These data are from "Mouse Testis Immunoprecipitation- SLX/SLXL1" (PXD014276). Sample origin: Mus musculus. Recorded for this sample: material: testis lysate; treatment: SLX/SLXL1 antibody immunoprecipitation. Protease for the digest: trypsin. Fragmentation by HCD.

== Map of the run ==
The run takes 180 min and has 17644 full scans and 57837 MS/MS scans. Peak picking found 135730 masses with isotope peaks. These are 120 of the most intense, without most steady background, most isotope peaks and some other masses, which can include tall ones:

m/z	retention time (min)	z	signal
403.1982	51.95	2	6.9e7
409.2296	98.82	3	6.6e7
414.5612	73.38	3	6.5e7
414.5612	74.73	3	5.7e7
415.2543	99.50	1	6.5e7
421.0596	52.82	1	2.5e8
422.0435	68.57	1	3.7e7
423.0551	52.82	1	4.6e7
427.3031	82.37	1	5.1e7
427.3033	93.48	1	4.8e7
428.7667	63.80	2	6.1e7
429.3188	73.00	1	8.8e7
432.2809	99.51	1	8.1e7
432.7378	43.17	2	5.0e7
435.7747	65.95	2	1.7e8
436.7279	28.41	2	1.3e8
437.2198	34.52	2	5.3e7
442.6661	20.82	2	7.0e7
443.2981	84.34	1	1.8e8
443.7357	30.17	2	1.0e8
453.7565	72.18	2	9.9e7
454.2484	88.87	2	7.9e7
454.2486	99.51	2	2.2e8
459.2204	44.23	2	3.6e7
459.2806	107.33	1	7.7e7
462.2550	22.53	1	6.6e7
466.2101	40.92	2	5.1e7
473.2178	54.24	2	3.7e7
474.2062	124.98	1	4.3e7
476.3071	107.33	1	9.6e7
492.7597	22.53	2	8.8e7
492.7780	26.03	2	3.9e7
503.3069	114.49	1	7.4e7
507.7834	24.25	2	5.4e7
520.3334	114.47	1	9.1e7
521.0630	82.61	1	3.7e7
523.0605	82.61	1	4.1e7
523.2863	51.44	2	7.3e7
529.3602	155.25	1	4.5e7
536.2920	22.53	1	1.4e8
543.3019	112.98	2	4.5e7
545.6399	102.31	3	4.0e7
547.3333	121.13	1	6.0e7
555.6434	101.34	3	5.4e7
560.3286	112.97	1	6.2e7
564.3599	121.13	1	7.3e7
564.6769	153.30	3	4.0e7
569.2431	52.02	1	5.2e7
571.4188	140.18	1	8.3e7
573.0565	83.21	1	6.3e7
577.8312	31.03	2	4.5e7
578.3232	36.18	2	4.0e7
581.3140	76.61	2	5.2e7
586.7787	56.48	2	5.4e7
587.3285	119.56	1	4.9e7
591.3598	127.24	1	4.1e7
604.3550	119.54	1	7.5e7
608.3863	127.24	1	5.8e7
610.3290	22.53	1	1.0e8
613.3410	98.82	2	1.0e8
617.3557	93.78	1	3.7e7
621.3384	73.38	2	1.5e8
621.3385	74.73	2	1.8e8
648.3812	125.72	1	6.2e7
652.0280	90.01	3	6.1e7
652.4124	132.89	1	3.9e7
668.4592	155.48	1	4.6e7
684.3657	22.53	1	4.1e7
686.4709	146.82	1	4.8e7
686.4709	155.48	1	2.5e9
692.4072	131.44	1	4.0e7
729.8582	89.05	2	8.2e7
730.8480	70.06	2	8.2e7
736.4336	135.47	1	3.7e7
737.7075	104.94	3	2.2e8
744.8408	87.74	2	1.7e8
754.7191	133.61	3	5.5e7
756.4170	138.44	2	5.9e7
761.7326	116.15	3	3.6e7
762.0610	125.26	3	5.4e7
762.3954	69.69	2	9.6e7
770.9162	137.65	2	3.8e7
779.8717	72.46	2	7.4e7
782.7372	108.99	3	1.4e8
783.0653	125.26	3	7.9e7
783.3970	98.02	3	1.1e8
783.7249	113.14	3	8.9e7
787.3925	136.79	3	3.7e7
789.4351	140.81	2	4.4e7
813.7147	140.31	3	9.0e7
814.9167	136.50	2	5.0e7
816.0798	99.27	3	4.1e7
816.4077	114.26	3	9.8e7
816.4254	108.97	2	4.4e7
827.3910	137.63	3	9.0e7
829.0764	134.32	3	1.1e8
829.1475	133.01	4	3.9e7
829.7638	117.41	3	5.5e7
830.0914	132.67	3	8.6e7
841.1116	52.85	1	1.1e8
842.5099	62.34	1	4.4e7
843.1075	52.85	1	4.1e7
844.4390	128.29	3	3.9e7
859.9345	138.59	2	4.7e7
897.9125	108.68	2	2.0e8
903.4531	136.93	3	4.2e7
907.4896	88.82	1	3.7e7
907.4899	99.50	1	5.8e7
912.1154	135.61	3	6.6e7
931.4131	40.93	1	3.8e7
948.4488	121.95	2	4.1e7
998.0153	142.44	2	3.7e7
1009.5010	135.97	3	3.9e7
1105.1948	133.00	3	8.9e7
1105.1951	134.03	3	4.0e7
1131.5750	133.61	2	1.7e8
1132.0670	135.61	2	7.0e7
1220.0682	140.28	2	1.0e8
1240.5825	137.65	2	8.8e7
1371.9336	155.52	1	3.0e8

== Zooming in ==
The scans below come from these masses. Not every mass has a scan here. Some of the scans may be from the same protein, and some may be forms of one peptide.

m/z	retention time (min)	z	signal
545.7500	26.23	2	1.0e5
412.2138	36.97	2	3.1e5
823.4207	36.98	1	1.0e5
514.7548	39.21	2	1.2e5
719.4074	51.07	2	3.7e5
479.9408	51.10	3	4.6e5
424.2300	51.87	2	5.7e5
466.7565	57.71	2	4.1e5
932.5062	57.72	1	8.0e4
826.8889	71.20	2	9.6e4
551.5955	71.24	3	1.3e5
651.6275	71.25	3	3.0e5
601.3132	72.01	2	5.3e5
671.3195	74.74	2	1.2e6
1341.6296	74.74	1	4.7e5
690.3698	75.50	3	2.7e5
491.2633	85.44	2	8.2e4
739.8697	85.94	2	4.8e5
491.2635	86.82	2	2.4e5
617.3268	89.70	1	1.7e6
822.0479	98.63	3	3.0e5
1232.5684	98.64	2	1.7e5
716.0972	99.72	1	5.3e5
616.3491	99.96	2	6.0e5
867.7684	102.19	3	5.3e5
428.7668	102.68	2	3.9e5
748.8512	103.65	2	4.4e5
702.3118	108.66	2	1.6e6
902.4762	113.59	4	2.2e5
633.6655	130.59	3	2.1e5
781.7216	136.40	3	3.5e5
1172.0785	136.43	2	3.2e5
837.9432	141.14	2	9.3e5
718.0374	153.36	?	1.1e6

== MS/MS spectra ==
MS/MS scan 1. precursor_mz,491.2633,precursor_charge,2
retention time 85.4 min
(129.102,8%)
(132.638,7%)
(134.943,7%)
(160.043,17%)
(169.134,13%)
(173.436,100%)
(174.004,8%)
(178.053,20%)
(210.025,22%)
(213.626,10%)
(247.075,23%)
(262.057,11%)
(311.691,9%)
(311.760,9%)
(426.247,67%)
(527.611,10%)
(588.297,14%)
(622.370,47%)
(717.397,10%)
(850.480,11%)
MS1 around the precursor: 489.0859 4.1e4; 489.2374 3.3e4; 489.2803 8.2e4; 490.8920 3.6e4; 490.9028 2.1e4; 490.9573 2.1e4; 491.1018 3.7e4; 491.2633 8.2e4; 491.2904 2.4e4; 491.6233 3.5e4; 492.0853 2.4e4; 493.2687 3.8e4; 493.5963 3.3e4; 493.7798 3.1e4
Peaks accounted for: y(4) 426.25, y(4)^2 213.63, y(6) +PV 622.37, y(6)^2 311.69, y(8) +DL 850.48, b(2) +MD 247.08
First choice: MDLPVPPGR
Estimated confidence: 99%
Source protein: POC1 centriolar protein homolog A (Poc1a, Q8JZX3)

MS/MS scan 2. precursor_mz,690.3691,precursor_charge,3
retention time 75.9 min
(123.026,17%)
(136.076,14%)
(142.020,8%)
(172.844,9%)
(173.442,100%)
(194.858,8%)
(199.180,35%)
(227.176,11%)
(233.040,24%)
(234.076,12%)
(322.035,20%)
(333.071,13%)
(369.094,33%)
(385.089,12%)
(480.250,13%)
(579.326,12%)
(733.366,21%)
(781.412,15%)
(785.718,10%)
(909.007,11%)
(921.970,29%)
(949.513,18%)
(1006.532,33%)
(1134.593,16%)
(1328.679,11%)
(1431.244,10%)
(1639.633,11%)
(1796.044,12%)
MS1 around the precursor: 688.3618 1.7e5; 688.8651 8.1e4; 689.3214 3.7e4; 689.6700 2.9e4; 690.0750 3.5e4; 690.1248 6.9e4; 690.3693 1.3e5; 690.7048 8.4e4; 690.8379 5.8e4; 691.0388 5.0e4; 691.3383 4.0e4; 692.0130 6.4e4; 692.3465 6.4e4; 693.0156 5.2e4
Peaks accounted for: y(4) 480.25, y(5) +V 579.33, y(7) +TT 781.41, y(9) +PA 949.51, y(10) +G 1006.53, y(11) +Q 1134.59, y(13) +GH 1328.68, y(14)^2 +H 733.37, y(17)^2 +YTL 921.97, b(2) +LL 227.18, a(2) 199.18, imm(Y) 136.08
First choice: LLYTLHGHQGPATTVAFSR
Estimated confidence: 99%
Source protein: POC1 centriolar protein homolog A (Poc1a, Q8JZX3)

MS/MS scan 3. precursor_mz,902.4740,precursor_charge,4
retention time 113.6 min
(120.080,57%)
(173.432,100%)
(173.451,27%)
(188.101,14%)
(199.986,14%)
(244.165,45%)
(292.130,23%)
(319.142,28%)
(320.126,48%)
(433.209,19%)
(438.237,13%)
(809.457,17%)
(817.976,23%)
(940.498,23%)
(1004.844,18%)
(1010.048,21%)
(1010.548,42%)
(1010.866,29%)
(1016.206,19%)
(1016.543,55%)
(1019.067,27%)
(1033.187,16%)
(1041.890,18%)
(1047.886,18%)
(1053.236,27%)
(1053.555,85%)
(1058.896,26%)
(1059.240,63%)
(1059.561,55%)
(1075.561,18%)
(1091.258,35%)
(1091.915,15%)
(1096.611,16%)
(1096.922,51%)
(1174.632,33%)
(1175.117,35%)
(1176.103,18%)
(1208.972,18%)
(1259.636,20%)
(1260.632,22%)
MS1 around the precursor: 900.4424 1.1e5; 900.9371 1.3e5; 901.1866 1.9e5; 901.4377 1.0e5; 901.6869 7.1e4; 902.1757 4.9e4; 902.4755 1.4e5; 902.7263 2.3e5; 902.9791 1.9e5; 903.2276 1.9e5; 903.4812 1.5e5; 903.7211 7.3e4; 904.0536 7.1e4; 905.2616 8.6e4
Peaks accounted for: no assignments
First choice: unknown

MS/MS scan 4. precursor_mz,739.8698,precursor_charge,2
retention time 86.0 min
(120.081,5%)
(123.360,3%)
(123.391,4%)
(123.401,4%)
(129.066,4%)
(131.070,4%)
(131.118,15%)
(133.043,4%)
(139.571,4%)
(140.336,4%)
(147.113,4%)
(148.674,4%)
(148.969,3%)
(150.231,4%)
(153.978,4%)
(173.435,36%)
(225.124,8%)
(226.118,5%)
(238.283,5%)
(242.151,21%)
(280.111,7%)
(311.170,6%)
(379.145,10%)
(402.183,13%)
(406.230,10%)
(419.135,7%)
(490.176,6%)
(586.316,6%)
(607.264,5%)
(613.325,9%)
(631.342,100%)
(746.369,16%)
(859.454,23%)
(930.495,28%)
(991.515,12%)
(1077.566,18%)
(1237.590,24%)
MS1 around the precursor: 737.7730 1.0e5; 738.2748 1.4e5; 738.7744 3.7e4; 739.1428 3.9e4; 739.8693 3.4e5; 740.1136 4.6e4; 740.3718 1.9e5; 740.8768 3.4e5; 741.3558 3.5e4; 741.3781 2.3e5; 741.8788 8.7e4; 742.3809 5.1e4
Peaks accounted for: y(1) +K 147.11, y(4) +TSA 406.23, y(6) +PQ 631.34, y(7) +D 746.37, y(8) +L 859.45, y(9) +A 930.50, y(10) +F 1077.57, y(11) +C[Carbamidomethyl] 1237.59, b(2) +LQ 242.15, b(3) +C[Carbamidomethyl] 402.18, b(2)-NH3 225.12, int(PQ) 226.12, int(C[Carbamidomethyl]FA) 379.15, imm(F) 120.08, imm(C(cam)) 133.04
First choice: LQC[Carbamidomethyl]FALDPQTSAK
Estimated confidence: 99%
Source protein: Centrosomal protein of 120 kDa (Cep120, Q7TSG1)

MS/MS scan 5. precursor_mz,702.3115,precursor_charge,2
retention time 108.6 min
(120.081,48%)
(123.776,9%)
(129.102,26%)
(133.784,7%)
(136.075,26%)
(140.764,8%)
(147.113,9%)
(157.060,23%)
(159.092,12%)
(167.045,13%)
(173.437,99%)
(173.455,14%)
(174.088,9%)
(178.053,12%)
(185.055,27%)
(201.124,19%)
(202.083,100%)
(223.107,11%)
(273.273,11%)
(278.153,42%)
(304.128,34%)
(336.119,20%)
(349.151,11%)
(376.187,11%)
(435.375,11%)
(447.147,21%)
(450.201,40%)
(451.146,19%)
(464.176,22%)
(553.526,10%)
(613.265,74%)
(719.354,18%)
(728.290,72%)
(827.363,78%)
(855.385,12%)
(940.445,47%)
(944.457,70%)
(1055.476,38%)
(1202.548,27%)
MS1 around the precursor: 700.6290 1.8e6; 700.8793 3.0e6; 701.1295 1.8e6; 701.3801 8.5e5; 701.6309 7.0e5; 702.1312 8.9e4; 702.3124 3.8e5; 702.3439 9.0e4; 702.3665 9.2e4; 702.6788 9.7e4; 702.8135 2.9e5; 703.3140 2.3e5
Peaks accounted for: y(1) +K 147.11, y(2) +M 278.15, y(4) +GD 450.20, y(5) +Y 613.27, y(6) +D 728.29, y(7) +V 827.36, y(8) +I 940.45, y(9) +D 1055.48, y(10) +F 1202.55, b(2) +SN 202.08, b(3) +F 349.15, b(4) +D 464.18, y(1)-H2O 129.10, b(2)-NH3 185.06, b(4)-NH3 447.15, a(2) 174.09, int(DYG) 336.12, int(FDI) 376.19, int(DYGD) 451.15, imm(F) 120.08, imm(Y) 136.08
First choice: SNFDIVDYGDMK
Estimated confidence: 99%
Source protein: POC1 centriolar protein homolog A (Poc1a, Q8JZX3)

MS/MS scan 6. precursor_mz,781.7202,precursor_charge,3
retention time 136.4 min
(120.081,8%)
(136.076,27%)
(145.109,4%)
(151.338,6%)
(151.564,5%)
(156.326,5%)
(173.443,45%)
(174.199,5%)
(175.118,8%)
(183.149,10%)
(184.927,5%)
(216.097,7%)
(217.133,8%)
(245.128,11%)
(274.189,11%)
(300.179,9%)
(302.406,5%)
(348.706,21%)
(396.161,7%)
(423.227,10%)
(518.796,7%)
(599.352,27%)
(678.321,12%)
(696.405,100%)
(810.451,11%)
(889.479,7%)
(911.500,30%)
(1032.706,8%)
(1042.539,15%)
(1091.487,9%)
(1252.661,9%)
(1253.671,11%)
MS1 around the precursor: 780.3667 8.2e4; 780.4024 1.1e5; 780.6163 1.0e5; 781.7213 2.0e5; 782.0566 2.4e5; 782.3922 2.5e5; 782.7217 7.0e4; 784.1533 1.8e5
Peaks accounted for: y(1) +R 175.12, y(2) +V 274.19, y(5) +PVE 599.35, y(5)^2 300.18, y(6) +P 696.41, y(6)^2 348.71, y(7) +N 810.45, y(8) +T 911.50, y(9) +M 1042.54, y(11) +PI 1252.66, b(10) 1091.49, b(3)-H2O 396.16, int(TN) 216.10, int(PF-CO) 217.13, int(PF) 245.13, int(PPVE) 423.23, imm(F) 120.08, imm(Y) 136.08, y(11) 13C 1253.67
First choice: YSYPFFGSAAPIMTNPPVEVR
Estimated confidence: 90%
Source protein: Centrosomal protein of 120 kDa (Cep120, Q7TSG1)

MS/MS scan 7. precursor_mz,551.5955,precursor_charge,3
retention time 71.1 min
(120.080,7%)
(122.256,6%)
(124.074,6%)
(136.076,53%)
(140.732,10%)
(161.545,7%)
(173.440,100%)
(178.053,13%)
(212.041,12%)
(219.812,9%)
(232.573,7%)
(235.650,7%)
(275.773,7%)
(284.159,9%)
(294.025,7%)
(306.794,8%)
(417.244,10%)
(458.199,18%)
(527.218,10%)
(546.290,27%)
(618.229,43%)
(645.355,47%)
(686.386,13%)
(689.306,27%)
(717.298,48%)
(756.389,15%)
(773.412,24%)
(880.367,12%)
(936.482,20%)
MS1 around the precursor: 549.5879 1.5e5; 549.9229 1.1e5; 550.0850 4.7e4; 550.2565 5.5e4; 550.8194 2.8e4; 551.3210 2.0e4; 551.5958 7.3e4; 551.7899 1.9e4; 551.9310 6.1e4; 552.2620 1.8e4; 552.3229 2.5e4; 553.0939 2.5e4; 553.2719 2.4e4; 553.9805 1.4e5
Peaks accounted for: y(3) +LER 417.24, y(4) +E 546.29, y(5) +V 645.36, y(6) +Q 773.41, y(7) +Y 936.48, b(4) 458.20, b(5) +C[Carbamidomethyl] 618.23, b(6) +V 717.30, b(7) +Y 880.37, y(6)-NH3 756.39, a(6) 689.31, imm(Y) 136.08
First choice: ARDDC[Carbamidomethyl]VYQVELER
Estimated confidence: 99%
Source protein: Centrosomal protein of 120 kDa (Cep120, Q7TSG1)

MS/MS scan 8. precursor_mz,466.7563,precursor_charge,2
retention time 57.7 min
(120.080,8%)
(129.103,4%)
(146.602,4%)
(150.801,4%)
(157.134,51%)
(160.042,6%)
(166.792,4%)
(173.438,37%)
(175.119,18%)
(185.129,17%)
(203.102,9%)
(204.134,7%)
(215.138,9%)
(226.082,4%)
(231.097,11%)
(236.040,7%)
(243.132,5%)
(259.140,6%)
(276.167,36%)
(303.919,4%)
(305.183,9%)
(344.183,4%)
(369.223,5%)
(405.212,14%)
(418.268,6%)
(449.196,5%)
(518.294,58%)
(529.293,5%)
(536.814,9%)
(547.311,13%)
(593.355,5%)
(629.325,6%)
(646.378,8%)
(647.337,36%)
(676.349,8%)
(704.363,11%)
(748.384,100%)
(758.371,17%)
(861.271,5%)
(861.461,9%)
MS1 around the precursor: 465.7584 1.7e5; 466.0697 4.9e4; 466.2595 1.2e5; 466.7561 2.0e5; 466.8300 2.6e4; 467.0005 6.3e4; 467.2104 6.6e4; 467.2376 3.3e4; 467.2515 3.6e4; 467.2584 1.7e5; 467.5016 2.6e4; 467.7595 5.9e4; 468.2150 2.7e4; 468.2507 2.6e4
Peaks accounted for: y(1) +R 175.12, y(2) +T 276.17, y(3) +E 405.21, y(4) +L 518.29, y(5) +E 647.34, y(6) +T 748.38, y(7) +L 861.46, b(2) +AL 185.13, y(2)-NH3 259.14, y(5)-H2O 629.33, a(2) 157.13, int(TE-CO) 203.10, int(LT) 215.14, int(TE) 231.10, int(EL) 243.13, int(LTE) 344.18
First choice: ALTELETR
Estimated confidence: 99%
Source protein: Centrosomal protein of 120 kDa (Cep120, Q7TSG1)

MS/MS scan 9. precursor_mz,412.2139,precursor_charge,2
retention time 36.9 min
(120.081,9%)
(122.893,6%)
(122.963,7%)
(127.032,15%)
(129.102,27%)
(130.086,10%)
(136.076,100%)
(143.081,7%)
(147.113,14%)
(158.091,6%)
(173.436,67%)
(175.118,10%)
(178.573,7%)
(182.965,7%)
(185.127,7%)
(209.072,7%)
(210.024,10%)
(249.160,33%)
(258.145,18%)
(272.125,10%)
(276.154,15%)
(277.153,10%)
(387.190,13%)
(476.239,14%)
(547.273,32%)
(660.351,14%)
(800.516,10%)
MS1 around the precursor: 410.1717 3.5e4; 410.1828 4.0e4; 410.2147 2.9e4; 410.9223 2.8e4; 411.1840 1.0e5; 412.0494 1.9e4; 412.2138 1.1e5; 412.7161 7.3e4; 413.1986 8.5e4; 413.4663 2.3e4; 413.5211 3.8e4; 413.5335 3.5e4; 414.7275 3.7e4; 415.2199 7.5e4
Peaks accounted for: y(1) +K 147.11, y(2) +E 276.15, y(4) +AE 476.24, y(5) +A 547.27, y(6) +L 660.35, b(2) +YL 277.15, y(1)-H2O 129.10, y(1)-NH3 130.09, y(2)-H2O 258.15, y(3)-H2O 387.19, a(2) 249.16, int(AA) 143.08, int(LA) 185.13, int(AAE) 272.13, imm(Y) 136.08
First choice: YLAAEEK
Estimated confidence: 99%
Source protein: Centrosomal protein of 120 kDa (Cep120, Q7TSG1) (or a close relative)

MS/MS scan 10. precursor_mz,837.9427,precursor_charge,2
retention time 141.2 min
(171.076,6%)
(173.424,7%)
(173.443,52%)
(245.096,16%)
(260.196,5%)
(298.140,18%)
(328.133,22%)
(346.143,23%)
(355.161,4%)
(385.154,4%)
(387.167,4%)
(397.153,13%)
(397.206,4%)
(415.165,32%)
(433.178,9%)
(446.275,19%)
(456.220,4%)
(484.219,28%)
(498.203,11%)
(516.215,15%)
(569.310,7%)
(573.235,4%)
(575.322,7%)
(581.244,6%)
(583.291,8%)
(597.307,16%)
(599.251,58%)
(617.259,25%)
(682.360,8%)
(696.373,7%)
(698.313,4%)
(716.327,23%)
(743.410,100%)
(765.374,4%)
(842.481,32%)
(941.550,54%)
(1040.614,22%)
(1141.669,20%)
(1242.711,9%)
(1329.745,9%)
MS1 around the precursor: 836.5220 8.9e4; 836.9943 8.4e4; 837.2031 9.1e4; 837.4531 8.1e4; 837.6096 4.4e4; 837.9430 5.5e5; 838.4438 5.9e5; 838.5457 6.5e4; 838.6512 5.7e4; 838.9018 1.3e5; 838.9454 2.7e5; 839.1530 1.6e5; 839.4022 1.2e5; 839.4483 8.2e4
Peaks accounted for: y(2) +IK 260.20, y(3) +W 446.28, y(4) +E 575.32, y(6) +PA 743.41, y(7) +V 842.48, y(8) +V 941.55, y(9) +V 1040.61, y(10) +T 1141.67, y(11) +T 1242.71, y(12) +S 1329.75, b(2) +[Acetyl]-AM 245.10, b(3) +T 346.14, b(4) +S 433.18, b(3)-H2O 328.13, b(4)-H2O 415.17, b(5)-H2O 516.22, b(6)-H2O 617.26, b(7)-H2O 716.33, int(PAE) 298.14, int(AEW) 387.17, int(VPAE) 397.21, int(PAEW) 484.22, int(PAEWI) 597.31
First choice: [Acetyl]-AMTSTTVVVPAEWIK
Estimated confidence: 99%
Source protein: THO complex subunit 2 (Thoc2l, E9Q5E2)

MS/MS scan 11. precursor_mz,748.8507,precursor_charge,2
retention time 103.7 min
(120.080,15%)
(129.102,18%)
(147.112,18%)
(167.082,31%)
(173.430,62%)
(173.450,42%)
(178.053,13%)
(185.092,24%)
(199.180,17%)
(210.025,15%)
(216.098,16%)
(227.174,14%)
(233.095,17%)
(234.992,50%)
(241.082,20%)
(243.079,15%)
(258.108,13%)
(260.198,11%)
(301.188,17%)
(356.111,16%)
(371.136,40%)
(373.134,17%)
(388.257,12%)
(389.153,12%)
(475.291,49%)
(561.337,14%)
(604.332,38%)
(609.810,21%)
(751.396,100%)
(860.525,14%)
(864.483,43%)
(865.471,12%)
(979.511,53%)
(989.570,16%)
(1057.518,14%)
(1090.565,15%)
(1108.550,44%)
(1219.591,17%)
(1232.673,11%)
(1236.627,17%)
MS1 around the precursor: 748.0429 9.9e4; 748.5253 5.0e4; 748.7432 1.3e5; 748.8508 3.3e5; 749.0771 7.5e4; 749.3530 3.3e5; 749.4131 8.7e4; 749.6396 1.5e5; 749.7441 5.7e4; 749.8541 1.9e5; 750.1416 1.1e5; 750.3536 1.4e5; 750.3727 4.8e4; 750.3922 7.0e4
Peaks accounted for: y(1) +K 147.11, y(2) +L 260.20, y(3) +Q 388.26, y(4) +S 475.29, y(5) +E 604.33, y(6) +F 751.40, y(7) +I 864.48, y(8) +D 979.51, y(9) +E 1108.55, y(10) +Q 1236.63, b(3) +EMQ 389.15, y(1)-H2O 129.10, y(10)-NH3 1219.59, y(10)-H2O^2 609.81, b(2)-H2O 243.08, b(3)-H2O 371.14, a(2) 233.10, int(SQ) 216.10, int(QE) 258.11, int(QED) 373.13, imm(F) 120.08
First choice: EMQEDIFESQLK
Estimated confidence: 99%
Source protein: Centrosomal protein of 120 kDa (Cep120, Q7TSG1)

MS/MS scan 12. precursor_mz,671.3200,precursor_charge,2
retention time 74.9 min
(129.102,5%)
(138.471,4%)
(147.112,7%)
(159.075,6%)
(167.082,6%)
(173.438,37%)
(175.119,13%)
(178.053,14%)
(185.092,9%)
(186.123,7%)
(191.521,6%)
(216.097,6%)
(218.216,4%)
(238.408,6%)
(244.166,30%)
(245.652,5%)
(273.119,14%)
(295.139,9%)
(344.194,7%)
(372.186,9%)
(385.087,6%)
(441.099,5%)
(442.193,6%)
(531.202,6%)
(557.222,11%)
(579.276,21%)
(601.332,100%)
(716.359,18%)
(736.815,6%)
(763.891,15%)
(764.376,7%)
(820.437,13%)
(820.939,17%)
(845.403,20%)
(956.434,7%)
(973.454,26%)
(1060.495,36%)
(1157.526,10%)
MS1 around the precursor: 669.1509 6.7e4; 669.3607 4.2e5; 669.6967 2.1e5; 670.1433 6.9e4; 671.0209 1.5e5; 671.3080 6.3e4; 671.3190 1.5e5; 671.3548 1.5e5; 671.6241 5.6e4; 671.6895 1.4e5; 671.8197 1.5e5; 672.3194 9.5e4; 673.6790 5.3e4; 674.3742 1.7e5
Peaks accounted for: y(1) +R 175.12, y(5) 601.33, y(6) +D 716.36, y(7) +E 845.40, y(8) +Q 973.45, y(9) +S 1060.50, y(10)^2 +P 579.28, b(2) +[Acetyl]-AA 185.09, y(8)-NH3 956.43, b(2)-H2O 167.08, int(SQ) 216.10, int(PSQE) 442.19, int(PSQED) 557.22
First choice: [Acetyl]-AAPSQEDPSLER
Estimated confidence: 99%
Source protein: POC1 centriolar protein homolog A (Poc1a, Q8JZX3)

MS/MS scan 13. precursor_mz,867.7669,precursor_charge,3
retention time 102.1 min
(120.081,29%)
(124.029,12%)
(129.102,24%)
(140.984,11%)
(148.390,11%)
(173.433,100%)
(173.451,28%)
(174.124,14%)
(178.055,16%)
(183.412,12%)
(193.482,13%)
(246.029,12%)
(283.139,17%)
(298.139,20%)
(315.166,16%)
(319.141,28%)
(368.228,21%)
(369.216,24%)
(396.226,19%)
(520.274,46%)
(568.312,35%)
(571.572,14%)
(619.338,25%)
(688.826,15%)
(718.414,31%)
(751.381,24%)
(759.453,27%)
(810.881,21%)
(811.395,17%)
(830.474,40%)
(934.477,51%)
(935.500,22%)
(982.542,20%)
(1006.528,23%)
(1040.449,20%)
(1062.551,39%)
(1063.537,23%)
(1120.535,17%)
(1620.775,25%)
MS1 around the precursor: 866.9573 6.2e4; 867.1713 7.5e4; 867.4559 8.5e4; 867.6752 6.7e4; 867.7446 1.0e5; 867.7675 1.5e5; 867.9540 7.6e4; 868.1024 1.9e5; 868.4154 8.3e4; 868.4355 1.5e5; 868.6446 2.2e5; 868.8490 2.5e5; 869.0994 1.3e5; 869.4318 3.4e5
Peaks accounted for: y(5) 520.27, y(6) +V 619.34, y(7) +V 718.41, y(9) +SE 934.48, y(11) +GA 1062.55, y(16) 1620.78, y(16)^2 810.88, b(4) 315.17, y(1)-H2O 129.10, y(14)-H2O^2 688.83, b(5)-H2O 396.23, int(PEA) 298.14, int(PASL) 369.22, int(PASLAQ) 568.31
First choice: GIGSVPASLAQPEATC[Carbamidomethyl]GASEVVTSGQK
Estimated confidence: 90%
Source protein: Centrosomal protein of 120 kDa (Cep120, Q7TSG1)

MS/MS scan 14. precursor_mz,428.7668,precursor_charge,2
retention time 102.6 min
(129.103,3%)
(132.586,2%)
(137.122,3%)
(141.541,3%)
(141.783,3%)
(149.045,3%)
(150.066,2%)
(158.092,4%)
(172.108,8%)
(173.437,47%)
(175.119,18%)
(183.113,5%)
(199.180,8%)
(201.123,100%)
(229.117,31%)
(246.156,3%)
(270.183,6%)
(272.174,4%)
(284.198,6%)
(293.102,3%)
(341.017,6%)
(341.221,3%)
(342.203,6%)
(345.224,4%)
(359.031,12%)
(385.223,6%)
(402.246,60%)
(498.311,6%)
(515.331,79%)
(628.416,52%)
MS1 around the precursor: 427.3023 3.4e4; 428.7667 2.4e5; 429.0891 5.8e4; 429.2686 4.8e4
Peaks accounted for: y(1) +R 175.12, y(2) +A 246.16, y(3) +V 345.22, y(4) +G 402.25, y(5) +L 515.33, y(6) +L 628.42, b(2) +DL 229.12, b(3) +L 342.20, y(1)-NH3 158.09, y(4)-NH3 385.22, a(2) 201.12, int(LGV) 270.18, int(LLG) 284.20, int(LGVA) 341.22
First choice: DLLLGVAR
Estimated confidence: 99%
Source protein: Centrosomal protein of 120 kDa (Cep120, Q7TSG1)

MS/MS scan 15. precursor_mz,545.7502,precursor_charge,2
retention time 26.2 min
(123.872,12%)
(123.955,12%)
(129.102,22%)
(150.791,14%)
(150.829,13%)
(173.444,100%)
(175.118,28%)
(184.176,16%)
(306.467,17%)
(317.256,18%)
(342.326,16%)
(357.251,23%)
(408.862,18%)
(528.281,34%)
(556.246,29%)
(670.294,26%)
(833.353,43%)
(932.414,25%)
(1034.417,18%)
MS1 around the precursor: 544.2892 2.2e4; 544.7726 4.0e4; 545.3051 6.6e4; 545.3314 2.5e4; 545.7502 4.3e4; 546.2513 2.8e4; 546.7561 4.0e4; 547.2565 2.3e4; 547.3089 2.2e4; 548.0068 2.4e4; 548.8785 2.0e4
Peaks accounted for: y(1) +R 175.12, y(4) +HED 556.25, y(5) +N 670.29, y(6) +Y 833.35, y(7) +V 932.41
First choice: TGVYNHEDR
Estimated confidence: 99%
Source protein: Centrosomal protein of 120 kDa (Cep120, Q7TSG1)

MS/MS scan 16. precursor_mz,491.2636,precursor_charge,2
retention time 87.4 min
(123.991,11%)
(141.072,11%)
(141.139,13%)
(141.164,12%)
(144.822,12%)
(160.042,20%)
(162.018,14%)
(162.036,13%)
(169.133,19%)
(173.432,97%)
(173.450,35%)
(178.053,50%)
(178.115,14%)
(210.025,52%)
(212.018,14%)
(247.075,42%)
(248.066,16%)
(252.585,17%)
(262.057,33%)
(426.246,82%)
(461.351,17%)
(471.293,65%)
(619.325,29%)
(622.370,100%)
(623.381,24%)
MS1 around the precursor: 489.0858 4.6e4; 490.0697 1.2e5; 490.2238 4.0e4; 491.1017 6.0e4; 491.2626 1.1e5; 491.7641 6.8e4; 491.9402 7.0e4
Same precursor as scan 1, but 2 min later. Recurring here: scan 1's b(2), y(4) and y(6).
Peaks accounted for: y(4) 426.25, y(6) +PV 622.37, b(2) +MD 247.08
First choice: MDLPVPPGR
Estimated confidence: 90%
Source protein: POC1 centriolar protein homolog A (Poc1a, Q8JZX3)

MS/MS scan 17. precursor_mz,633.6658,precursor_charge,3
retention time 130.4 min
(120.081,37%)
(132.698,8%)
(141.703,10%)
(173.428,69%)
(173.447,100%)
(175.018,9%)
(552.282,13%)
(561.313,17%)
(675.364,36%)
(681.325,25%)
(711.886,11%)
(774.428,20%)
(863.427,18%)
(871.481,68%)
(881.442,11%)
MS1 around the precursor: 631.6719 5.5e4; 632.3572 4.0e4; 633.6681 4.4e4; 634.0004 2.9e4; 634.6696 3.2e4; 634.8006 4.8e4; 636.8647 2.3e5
Peaks accounted for: y(4) 561.31, y(5) +N 675.36, y(6) +V 774.43, y(7) +P 871.48, b(5) 552.28, b(6) +E 681.33, b(8) +LS 881.44, b(8)-H2O 863.43, imm(F) 120.08
First choice: SVHDLELSFPVNC[Carbamidomethyl]ILR
Estimated confidence: 90%
Source protein: Centrosomal protein of 120 kDa (Cep120, Q7TSG1)

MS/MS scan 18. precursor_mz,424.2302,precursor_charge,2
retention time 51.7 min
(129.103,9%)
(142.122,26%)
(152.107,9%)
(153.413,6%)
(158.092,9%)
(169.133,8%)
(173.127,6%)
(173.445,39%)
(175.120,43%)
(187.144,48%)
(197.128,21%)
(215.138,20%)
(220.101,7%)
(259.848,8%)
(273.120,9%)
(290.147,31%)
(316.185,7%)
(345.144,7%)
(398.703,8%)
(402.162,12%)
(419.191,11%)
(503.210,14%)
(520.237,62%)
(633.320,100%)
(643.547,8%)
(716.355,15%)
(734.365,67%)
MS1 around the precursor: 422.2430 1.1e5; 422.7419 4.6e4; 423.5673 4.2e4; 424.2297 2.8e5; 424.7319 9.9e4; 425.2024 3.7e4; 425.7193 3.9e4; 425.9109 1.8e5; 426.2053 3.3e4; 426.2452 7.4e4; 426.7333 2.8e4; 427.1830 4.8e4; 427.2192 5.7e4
Peaks accounted for: y(1) +R 175.12, y(2) +D 290.15, y(3) +E 419.19, y(4) +T 520.24, y(5) +L 633.32, y(6) +T 734.37, b(2) +LT 215.14, y(1)-NH3 158.09, y(2)-NH3 273.12, y(3)-NH3 402.16, y(4)-NH3 503.21, y(6)-H2O 716.36, b(2)-H2O 197.13, a(2) 187.14, int(TLT) 316.19
First choice: LTLTEDR
Estimated confidence: 99%
Source protein: POC1 centriolar protein homolog A (Poc1a, Q8JZX3)

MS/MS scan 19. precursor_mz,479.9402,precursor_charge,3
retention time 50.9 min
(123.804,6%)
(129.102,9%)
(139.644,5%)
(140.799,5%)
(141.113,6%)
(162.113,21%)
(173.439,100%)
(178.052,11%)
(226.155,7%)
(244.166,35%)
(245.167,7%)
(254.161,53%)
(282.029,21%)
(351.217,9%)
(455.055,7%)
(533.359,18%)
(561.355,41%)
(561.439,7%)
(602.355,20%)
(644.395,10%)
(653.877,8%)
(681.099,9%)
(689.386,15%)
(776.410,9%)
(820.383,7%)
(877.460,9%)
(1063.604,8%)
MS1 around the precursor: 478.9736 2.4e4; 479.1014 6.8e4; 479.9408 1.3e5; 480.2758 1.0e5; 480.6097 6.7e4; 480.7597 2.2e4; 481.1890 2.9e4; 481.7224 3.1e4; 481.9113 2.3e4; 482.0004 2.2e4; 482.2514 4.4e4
Peaks accounted for: y(2) +PK 244.17, y(6) 602.36, y(7) +S 689.39, y(8) +S 776.41, y(9) +T 877.46, b(2) +RP 254.16, b(3) +P 351.22, b(5) +PL 561.36, y(1)-H2O 129.10, y(2)-H2O 226.16, b(6)-H2O 644.40, a(5) 533.36
First choice: RPPPLTSSSGTLPK
Estimated confidence: 99%
Source protein: POC1 centriolar protein homolog A (Poc1a, Q8JZX3)

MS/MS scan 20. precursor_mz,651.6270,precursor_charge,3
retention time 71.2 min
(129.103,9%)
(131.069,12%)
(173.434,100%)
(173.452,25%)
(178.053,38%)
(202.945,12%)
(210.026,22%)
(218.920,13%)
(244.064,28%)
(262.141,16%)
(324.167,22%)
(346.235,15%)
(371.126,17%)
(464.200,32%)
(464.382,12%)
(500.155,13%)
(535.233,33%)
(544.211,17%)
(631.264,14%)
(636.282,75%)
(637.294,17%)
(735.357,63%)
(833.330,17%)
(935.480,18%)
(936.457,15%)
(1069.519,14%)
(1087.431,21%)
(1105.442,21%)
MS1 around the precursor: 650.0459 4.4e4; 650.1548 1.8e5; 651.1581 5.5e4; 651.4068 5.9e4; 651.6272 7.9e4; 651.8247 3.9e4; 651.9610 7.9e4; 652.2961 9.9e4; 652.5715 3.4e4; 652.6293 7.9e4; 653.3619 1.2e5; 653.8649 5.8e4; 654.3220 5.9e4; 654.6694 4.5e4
Peaks accounted for: y(2) +DK 262.14, y(4) +SD 464.20, y(5) +A 535.23, y(6) +T 636.28, y(7) +V 735.36, y(9) +SL 935.48, b(3) +SVH 324.17, b(5) +FC[Carbamidomethyl] 631.26, b(7) +SD 833.33, b(10) +GQS 1105.44, y(1)-H2O 129.10, b(10)-H2O 1087.43, b(10)-H2O^2 544.21
First choice: SVHFC[Carbamidomethyl]SDGQSLVTASDDK
Estimated confidence: 99%
Source protein: POC1 centriolar protein homolog A (Poc1a, Q8JZX3)

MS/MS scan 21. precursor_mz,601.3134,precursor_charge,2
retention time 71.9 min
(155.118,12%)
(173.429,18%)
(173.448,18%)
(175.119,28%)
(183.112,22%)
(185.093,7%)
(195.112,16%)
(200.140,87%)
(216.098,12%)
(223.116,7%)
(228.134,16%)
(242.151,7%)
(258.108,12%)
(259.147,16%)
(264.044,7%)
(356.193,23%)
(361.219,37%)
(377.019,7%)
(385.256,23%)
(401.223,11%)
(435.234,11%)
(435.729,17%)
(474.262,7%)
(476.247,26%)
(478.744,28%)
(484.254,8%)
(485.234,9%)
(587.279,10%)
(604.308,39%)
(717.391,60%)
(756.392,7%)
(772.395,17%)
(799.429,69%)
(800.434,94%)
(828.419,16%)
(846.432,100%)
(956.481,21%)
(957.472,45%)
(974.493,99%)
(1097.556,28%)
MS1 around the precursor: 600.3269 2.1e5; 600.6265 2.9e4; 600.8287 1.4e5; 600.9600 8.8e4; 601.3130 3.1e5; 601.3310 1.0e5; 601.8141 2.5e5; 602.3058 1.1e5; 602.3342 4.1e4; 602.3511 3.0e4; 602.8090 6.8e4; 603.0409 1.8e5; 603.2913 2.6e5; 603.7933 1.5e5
Peaks accounted for: y(1) +R 175.12, y(3) +SV 361.22, y(4) +D 476.25, y(5) +Q 604.31, y(6) +L 717.39, y(7) +E 846.43, y(8) +Q 974.49, b(2) +NL 228.13, b(3) +Q 356.19, b(4) +E 485.23, y(5)-NH3 587.28, y(7)-H2O 828.42, y(8)-H2O 956.48, y(8)-NH3 957.47, y(8)-H2O^2 478.74, a(2) 200.14, int(LQ) 242.15, int(QE) 258.11
First choice: NLQELQDSVR
Estimated confidence: 99%
Source protein: Centrosomal protein of 120 kDa (Cep120, Q7TSG1)

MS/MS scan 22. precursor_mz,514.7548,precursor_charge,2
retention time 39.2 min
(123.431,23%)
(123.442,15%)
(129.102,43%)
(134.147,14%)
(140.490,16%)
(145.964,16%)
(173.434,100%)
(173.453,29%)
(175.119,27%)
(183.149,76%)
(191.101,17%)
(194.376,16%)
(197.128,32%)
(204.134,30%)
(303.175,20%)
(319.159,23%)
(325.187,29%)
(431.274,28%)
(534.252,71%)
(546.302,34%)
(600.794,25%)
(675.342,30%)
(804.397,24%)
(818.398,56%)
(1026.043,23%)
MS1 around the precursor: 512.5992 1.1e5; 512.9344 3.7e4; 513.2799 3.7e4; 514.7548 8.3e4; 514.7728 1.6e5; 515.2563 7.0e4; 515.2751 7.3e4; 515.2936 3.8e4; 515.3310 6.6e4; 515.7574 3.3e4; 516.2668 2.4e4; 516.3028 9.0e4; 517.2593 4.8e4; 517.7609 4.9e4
Peaks accounted for: y(1) +R 175.12, y(2) +Q 303.18, y(3) +K 431.27, y(4) +D 546.30, y(5) +E 675.34, y(6) +E 804.40, a(2) 197.13
First choice: [Gln->pyro-Glu]-QLEEDKQR
Estimated confidence: 99%
Source protein: Centrosomal protein of 120 kDa (Cep120, Q7TSG1)

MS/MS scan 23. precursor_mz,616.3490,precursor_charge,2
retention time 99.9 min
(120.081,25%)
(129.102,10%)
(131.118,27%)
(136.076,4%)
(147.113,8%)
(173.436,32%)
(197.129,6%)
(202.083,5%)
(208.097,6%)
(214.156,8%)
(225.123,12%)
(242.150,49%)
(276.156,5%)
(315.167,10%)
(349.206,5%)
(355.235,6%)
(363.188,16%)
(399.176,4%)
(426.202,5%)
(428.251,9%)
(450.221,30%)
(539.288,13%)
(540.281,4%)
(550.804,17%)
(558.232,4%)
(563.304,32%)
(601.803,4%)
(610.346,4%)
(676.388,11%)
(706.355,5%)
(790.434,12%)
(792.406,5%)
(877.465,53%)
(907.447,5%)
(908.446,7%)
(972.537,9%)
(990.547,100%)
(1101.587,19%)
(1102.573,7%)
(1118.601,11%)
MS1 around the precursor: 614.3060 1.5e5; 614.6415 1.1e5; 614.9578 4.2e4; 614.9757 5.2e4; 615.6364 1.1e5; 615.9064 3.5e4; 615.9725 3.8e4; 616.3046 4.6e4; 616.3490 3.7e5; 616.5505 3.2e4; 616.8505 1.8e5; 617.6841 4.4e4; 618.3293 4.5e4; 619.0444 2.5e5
Peaks accounted for: y(1) +K 147.11, y(2) +E 276.16, y(3) +S 363.19, y(4) +S 450.22, y(5) +L 563.30, y(6) +I 676.39, y(7) +N 790.43, y(8) +S 877.47, y(9) +L 990.55, y(10) +Q 1118.60, b(2) +IQ 242.15, b(3) +L 355.24, y(1)-H2O 129.10, y(9)-H2O 972.54, y(10)-NH3 1101.59, y(10)-H2O^2 550.80, b(2)-NH3 225.12, b(5)-NH3 539.29, a(2) 214.16, int(SN) 202.08, int(LSN) 315.17, int(LSNI) 428.25
First choice: IQLSNILSSEK
Estimated confidence: 99%
Source protein: Centrosomal protein of 120 kDa (Cep120, Q7TSG1)

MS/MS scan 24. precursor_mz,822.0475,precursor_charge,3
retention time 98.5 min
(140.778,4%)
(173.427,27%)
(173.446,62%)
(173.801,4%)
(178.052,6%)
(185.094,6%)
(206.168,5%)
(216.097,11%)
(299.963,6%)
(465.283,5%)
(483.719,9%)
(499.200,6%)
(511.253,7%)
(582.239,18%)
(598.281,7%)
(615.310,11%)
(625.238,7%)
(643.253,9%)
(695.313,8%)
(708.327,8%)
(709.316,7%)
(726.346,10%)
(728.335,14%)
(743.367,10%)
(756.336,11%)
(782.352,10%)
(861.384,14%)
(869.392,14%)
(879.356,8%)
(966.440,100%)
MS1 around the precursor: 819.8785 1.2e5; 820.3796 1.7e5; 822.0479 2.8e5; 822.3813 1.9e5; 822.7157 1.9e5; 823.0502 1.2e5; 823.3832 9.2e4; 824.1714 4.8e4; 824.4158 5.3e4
Peaks accounted for: y(5) 582.24, y(6) +I 695.31, y(7) +S 782.35, y(8) +S 869.39, y(9) +P 966.44, y(9)^2 483.72, y(17)^2 861.38, b(2) +NT 216.10, b(6) 615.31, b(7) +Q 743.37, b(6)-NH3 598.28, b(7)-NH3 726.35, int(PS) 185.09
First choice: NTATNLQPSGPC[Carbamidomethyl]SGLPSSIGSMC[Carbamidomethyl]K
Estimated confidence: 90%
Source protein: THO complex subunit 2 (Thoc2l, E9Q5E2)

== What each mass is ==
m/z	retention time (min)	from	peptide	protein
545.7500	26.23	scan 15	TGVYNHEDR	Cep120
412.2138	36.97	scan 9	YLAAEEK	Cep120 (or a close relative)
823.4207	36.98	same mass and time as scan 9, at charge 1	YLAAEEK	Cep120 (or a close relative)
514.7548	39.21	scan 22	[Gln->pyro-Glu]-QLEEDKQR	Cep120
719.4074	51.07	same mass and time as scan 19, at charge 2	RPPPLTSSSGTLPK	Poc1a
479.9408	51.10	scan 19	RPPPLTSSSGTLPK	Poc1a
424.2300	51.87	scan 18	LTLTEDR	Poc1a
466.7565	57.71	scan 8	ALTELETR	Cep120
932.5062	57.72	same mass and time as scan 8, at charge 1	ALTELETR	Cep120
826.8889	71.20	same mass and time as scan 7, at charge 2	ARDDC[Carbamidomethyl]VYQVELER	Cep120
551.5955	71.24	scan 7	ARDDC[Carbamidomethyl]VYQVELER	Cep120
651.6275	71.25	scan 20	SVHFC[Carbamidomethyl]SDGQSLVTASDDK	Poc1a
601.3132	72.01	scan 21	NLQELQDSVR	Cep120
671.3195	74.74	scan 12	[Acetyl]-AAPSQEDPSLER	Poc1a
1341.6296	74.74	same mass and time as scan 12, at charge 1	[Acetyl]-AAPSQEDPSLER	Poc1a
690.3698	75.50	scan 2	LLYTLHGHQGPATTVAFSR	Poc1a
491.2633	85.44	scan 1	MDLPVPPGR	Poc1a
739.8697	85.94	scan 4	LQC[Carbamidomethyl]FALDPQTSAK	Cep120
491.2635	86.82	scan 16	MDLPVPPGR	Poc1a
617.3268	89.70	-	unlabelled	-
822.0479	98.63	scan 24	NTATNLQPSGPC[Carbamidomethyl]SGLPSSIGSMC[Carbamidomethyl]K	Thoc2l
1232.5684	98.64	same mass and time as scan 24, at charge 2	NTATNLQPSGPC[Carbamidomethyl]SGLPSSIGSMC[Carbamidomethyl]K	Thoc2l
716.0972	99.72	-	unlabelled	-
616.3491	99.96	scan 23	IQLSNILSSEK	Cep120
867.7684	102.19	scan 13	GIGSVPASLAQPEATC[Carbamidomethyl]GASEVVTSGQK	Cep120
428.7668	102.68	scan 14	DLLLGVAR	Cep120
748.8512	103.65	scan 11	EMQEDIFESQLK	Cep120
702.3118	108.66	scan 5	SNFDIVDYGDMK	Poc1a
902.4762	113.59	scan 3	unlabelled	-
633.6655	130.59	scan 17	SVHDLELSFPVNC[Carbamidomethyl]ILR	Cep120
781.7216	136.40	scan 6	YSYPFFGSAAPIMTNPPVEVR	Cep120
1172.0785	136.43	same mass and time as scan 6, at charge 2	YSYPFFGSAAPIMTNPPVEVR	Cep120
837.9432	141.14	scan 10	[Acetyl]-AMTSTTVVVPAEWIK	Thoc2l
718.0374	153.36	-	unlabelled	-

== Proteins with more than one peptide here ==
- Scans 1, 2, 5, 12, 16, 18, 19 and 20: 7 peptides of POC1 centriolar protein homolog A (Poc1a, Q8JZX3). These scans cover residues 2-13, 108-125, 263-281, 300-311, 314-336 and 382-388 of its 405 residues.
- Scans 4, 6, 7, 8, 9, 11, 13, 14, 15, 17, 21, 22 and 23: 13 peptides of Centrosomal protein of 120 kDa (Cep120, Q7TSG1). These scans cover residues 77-89, 421-447, 465-501, 546-564, 665-676, 718-725, 750-759, 761-773, 778-785, 887-893 and 961-969 of its 988 residues. 1 of the peptides could also come from a close relative.
- Scans 10 and 24: 2 peptides of THO complex subunit 2 (Thoc2l, E9Q5E2). These scans cover residues 2-16 and 1195-1218 of its 1589 residues.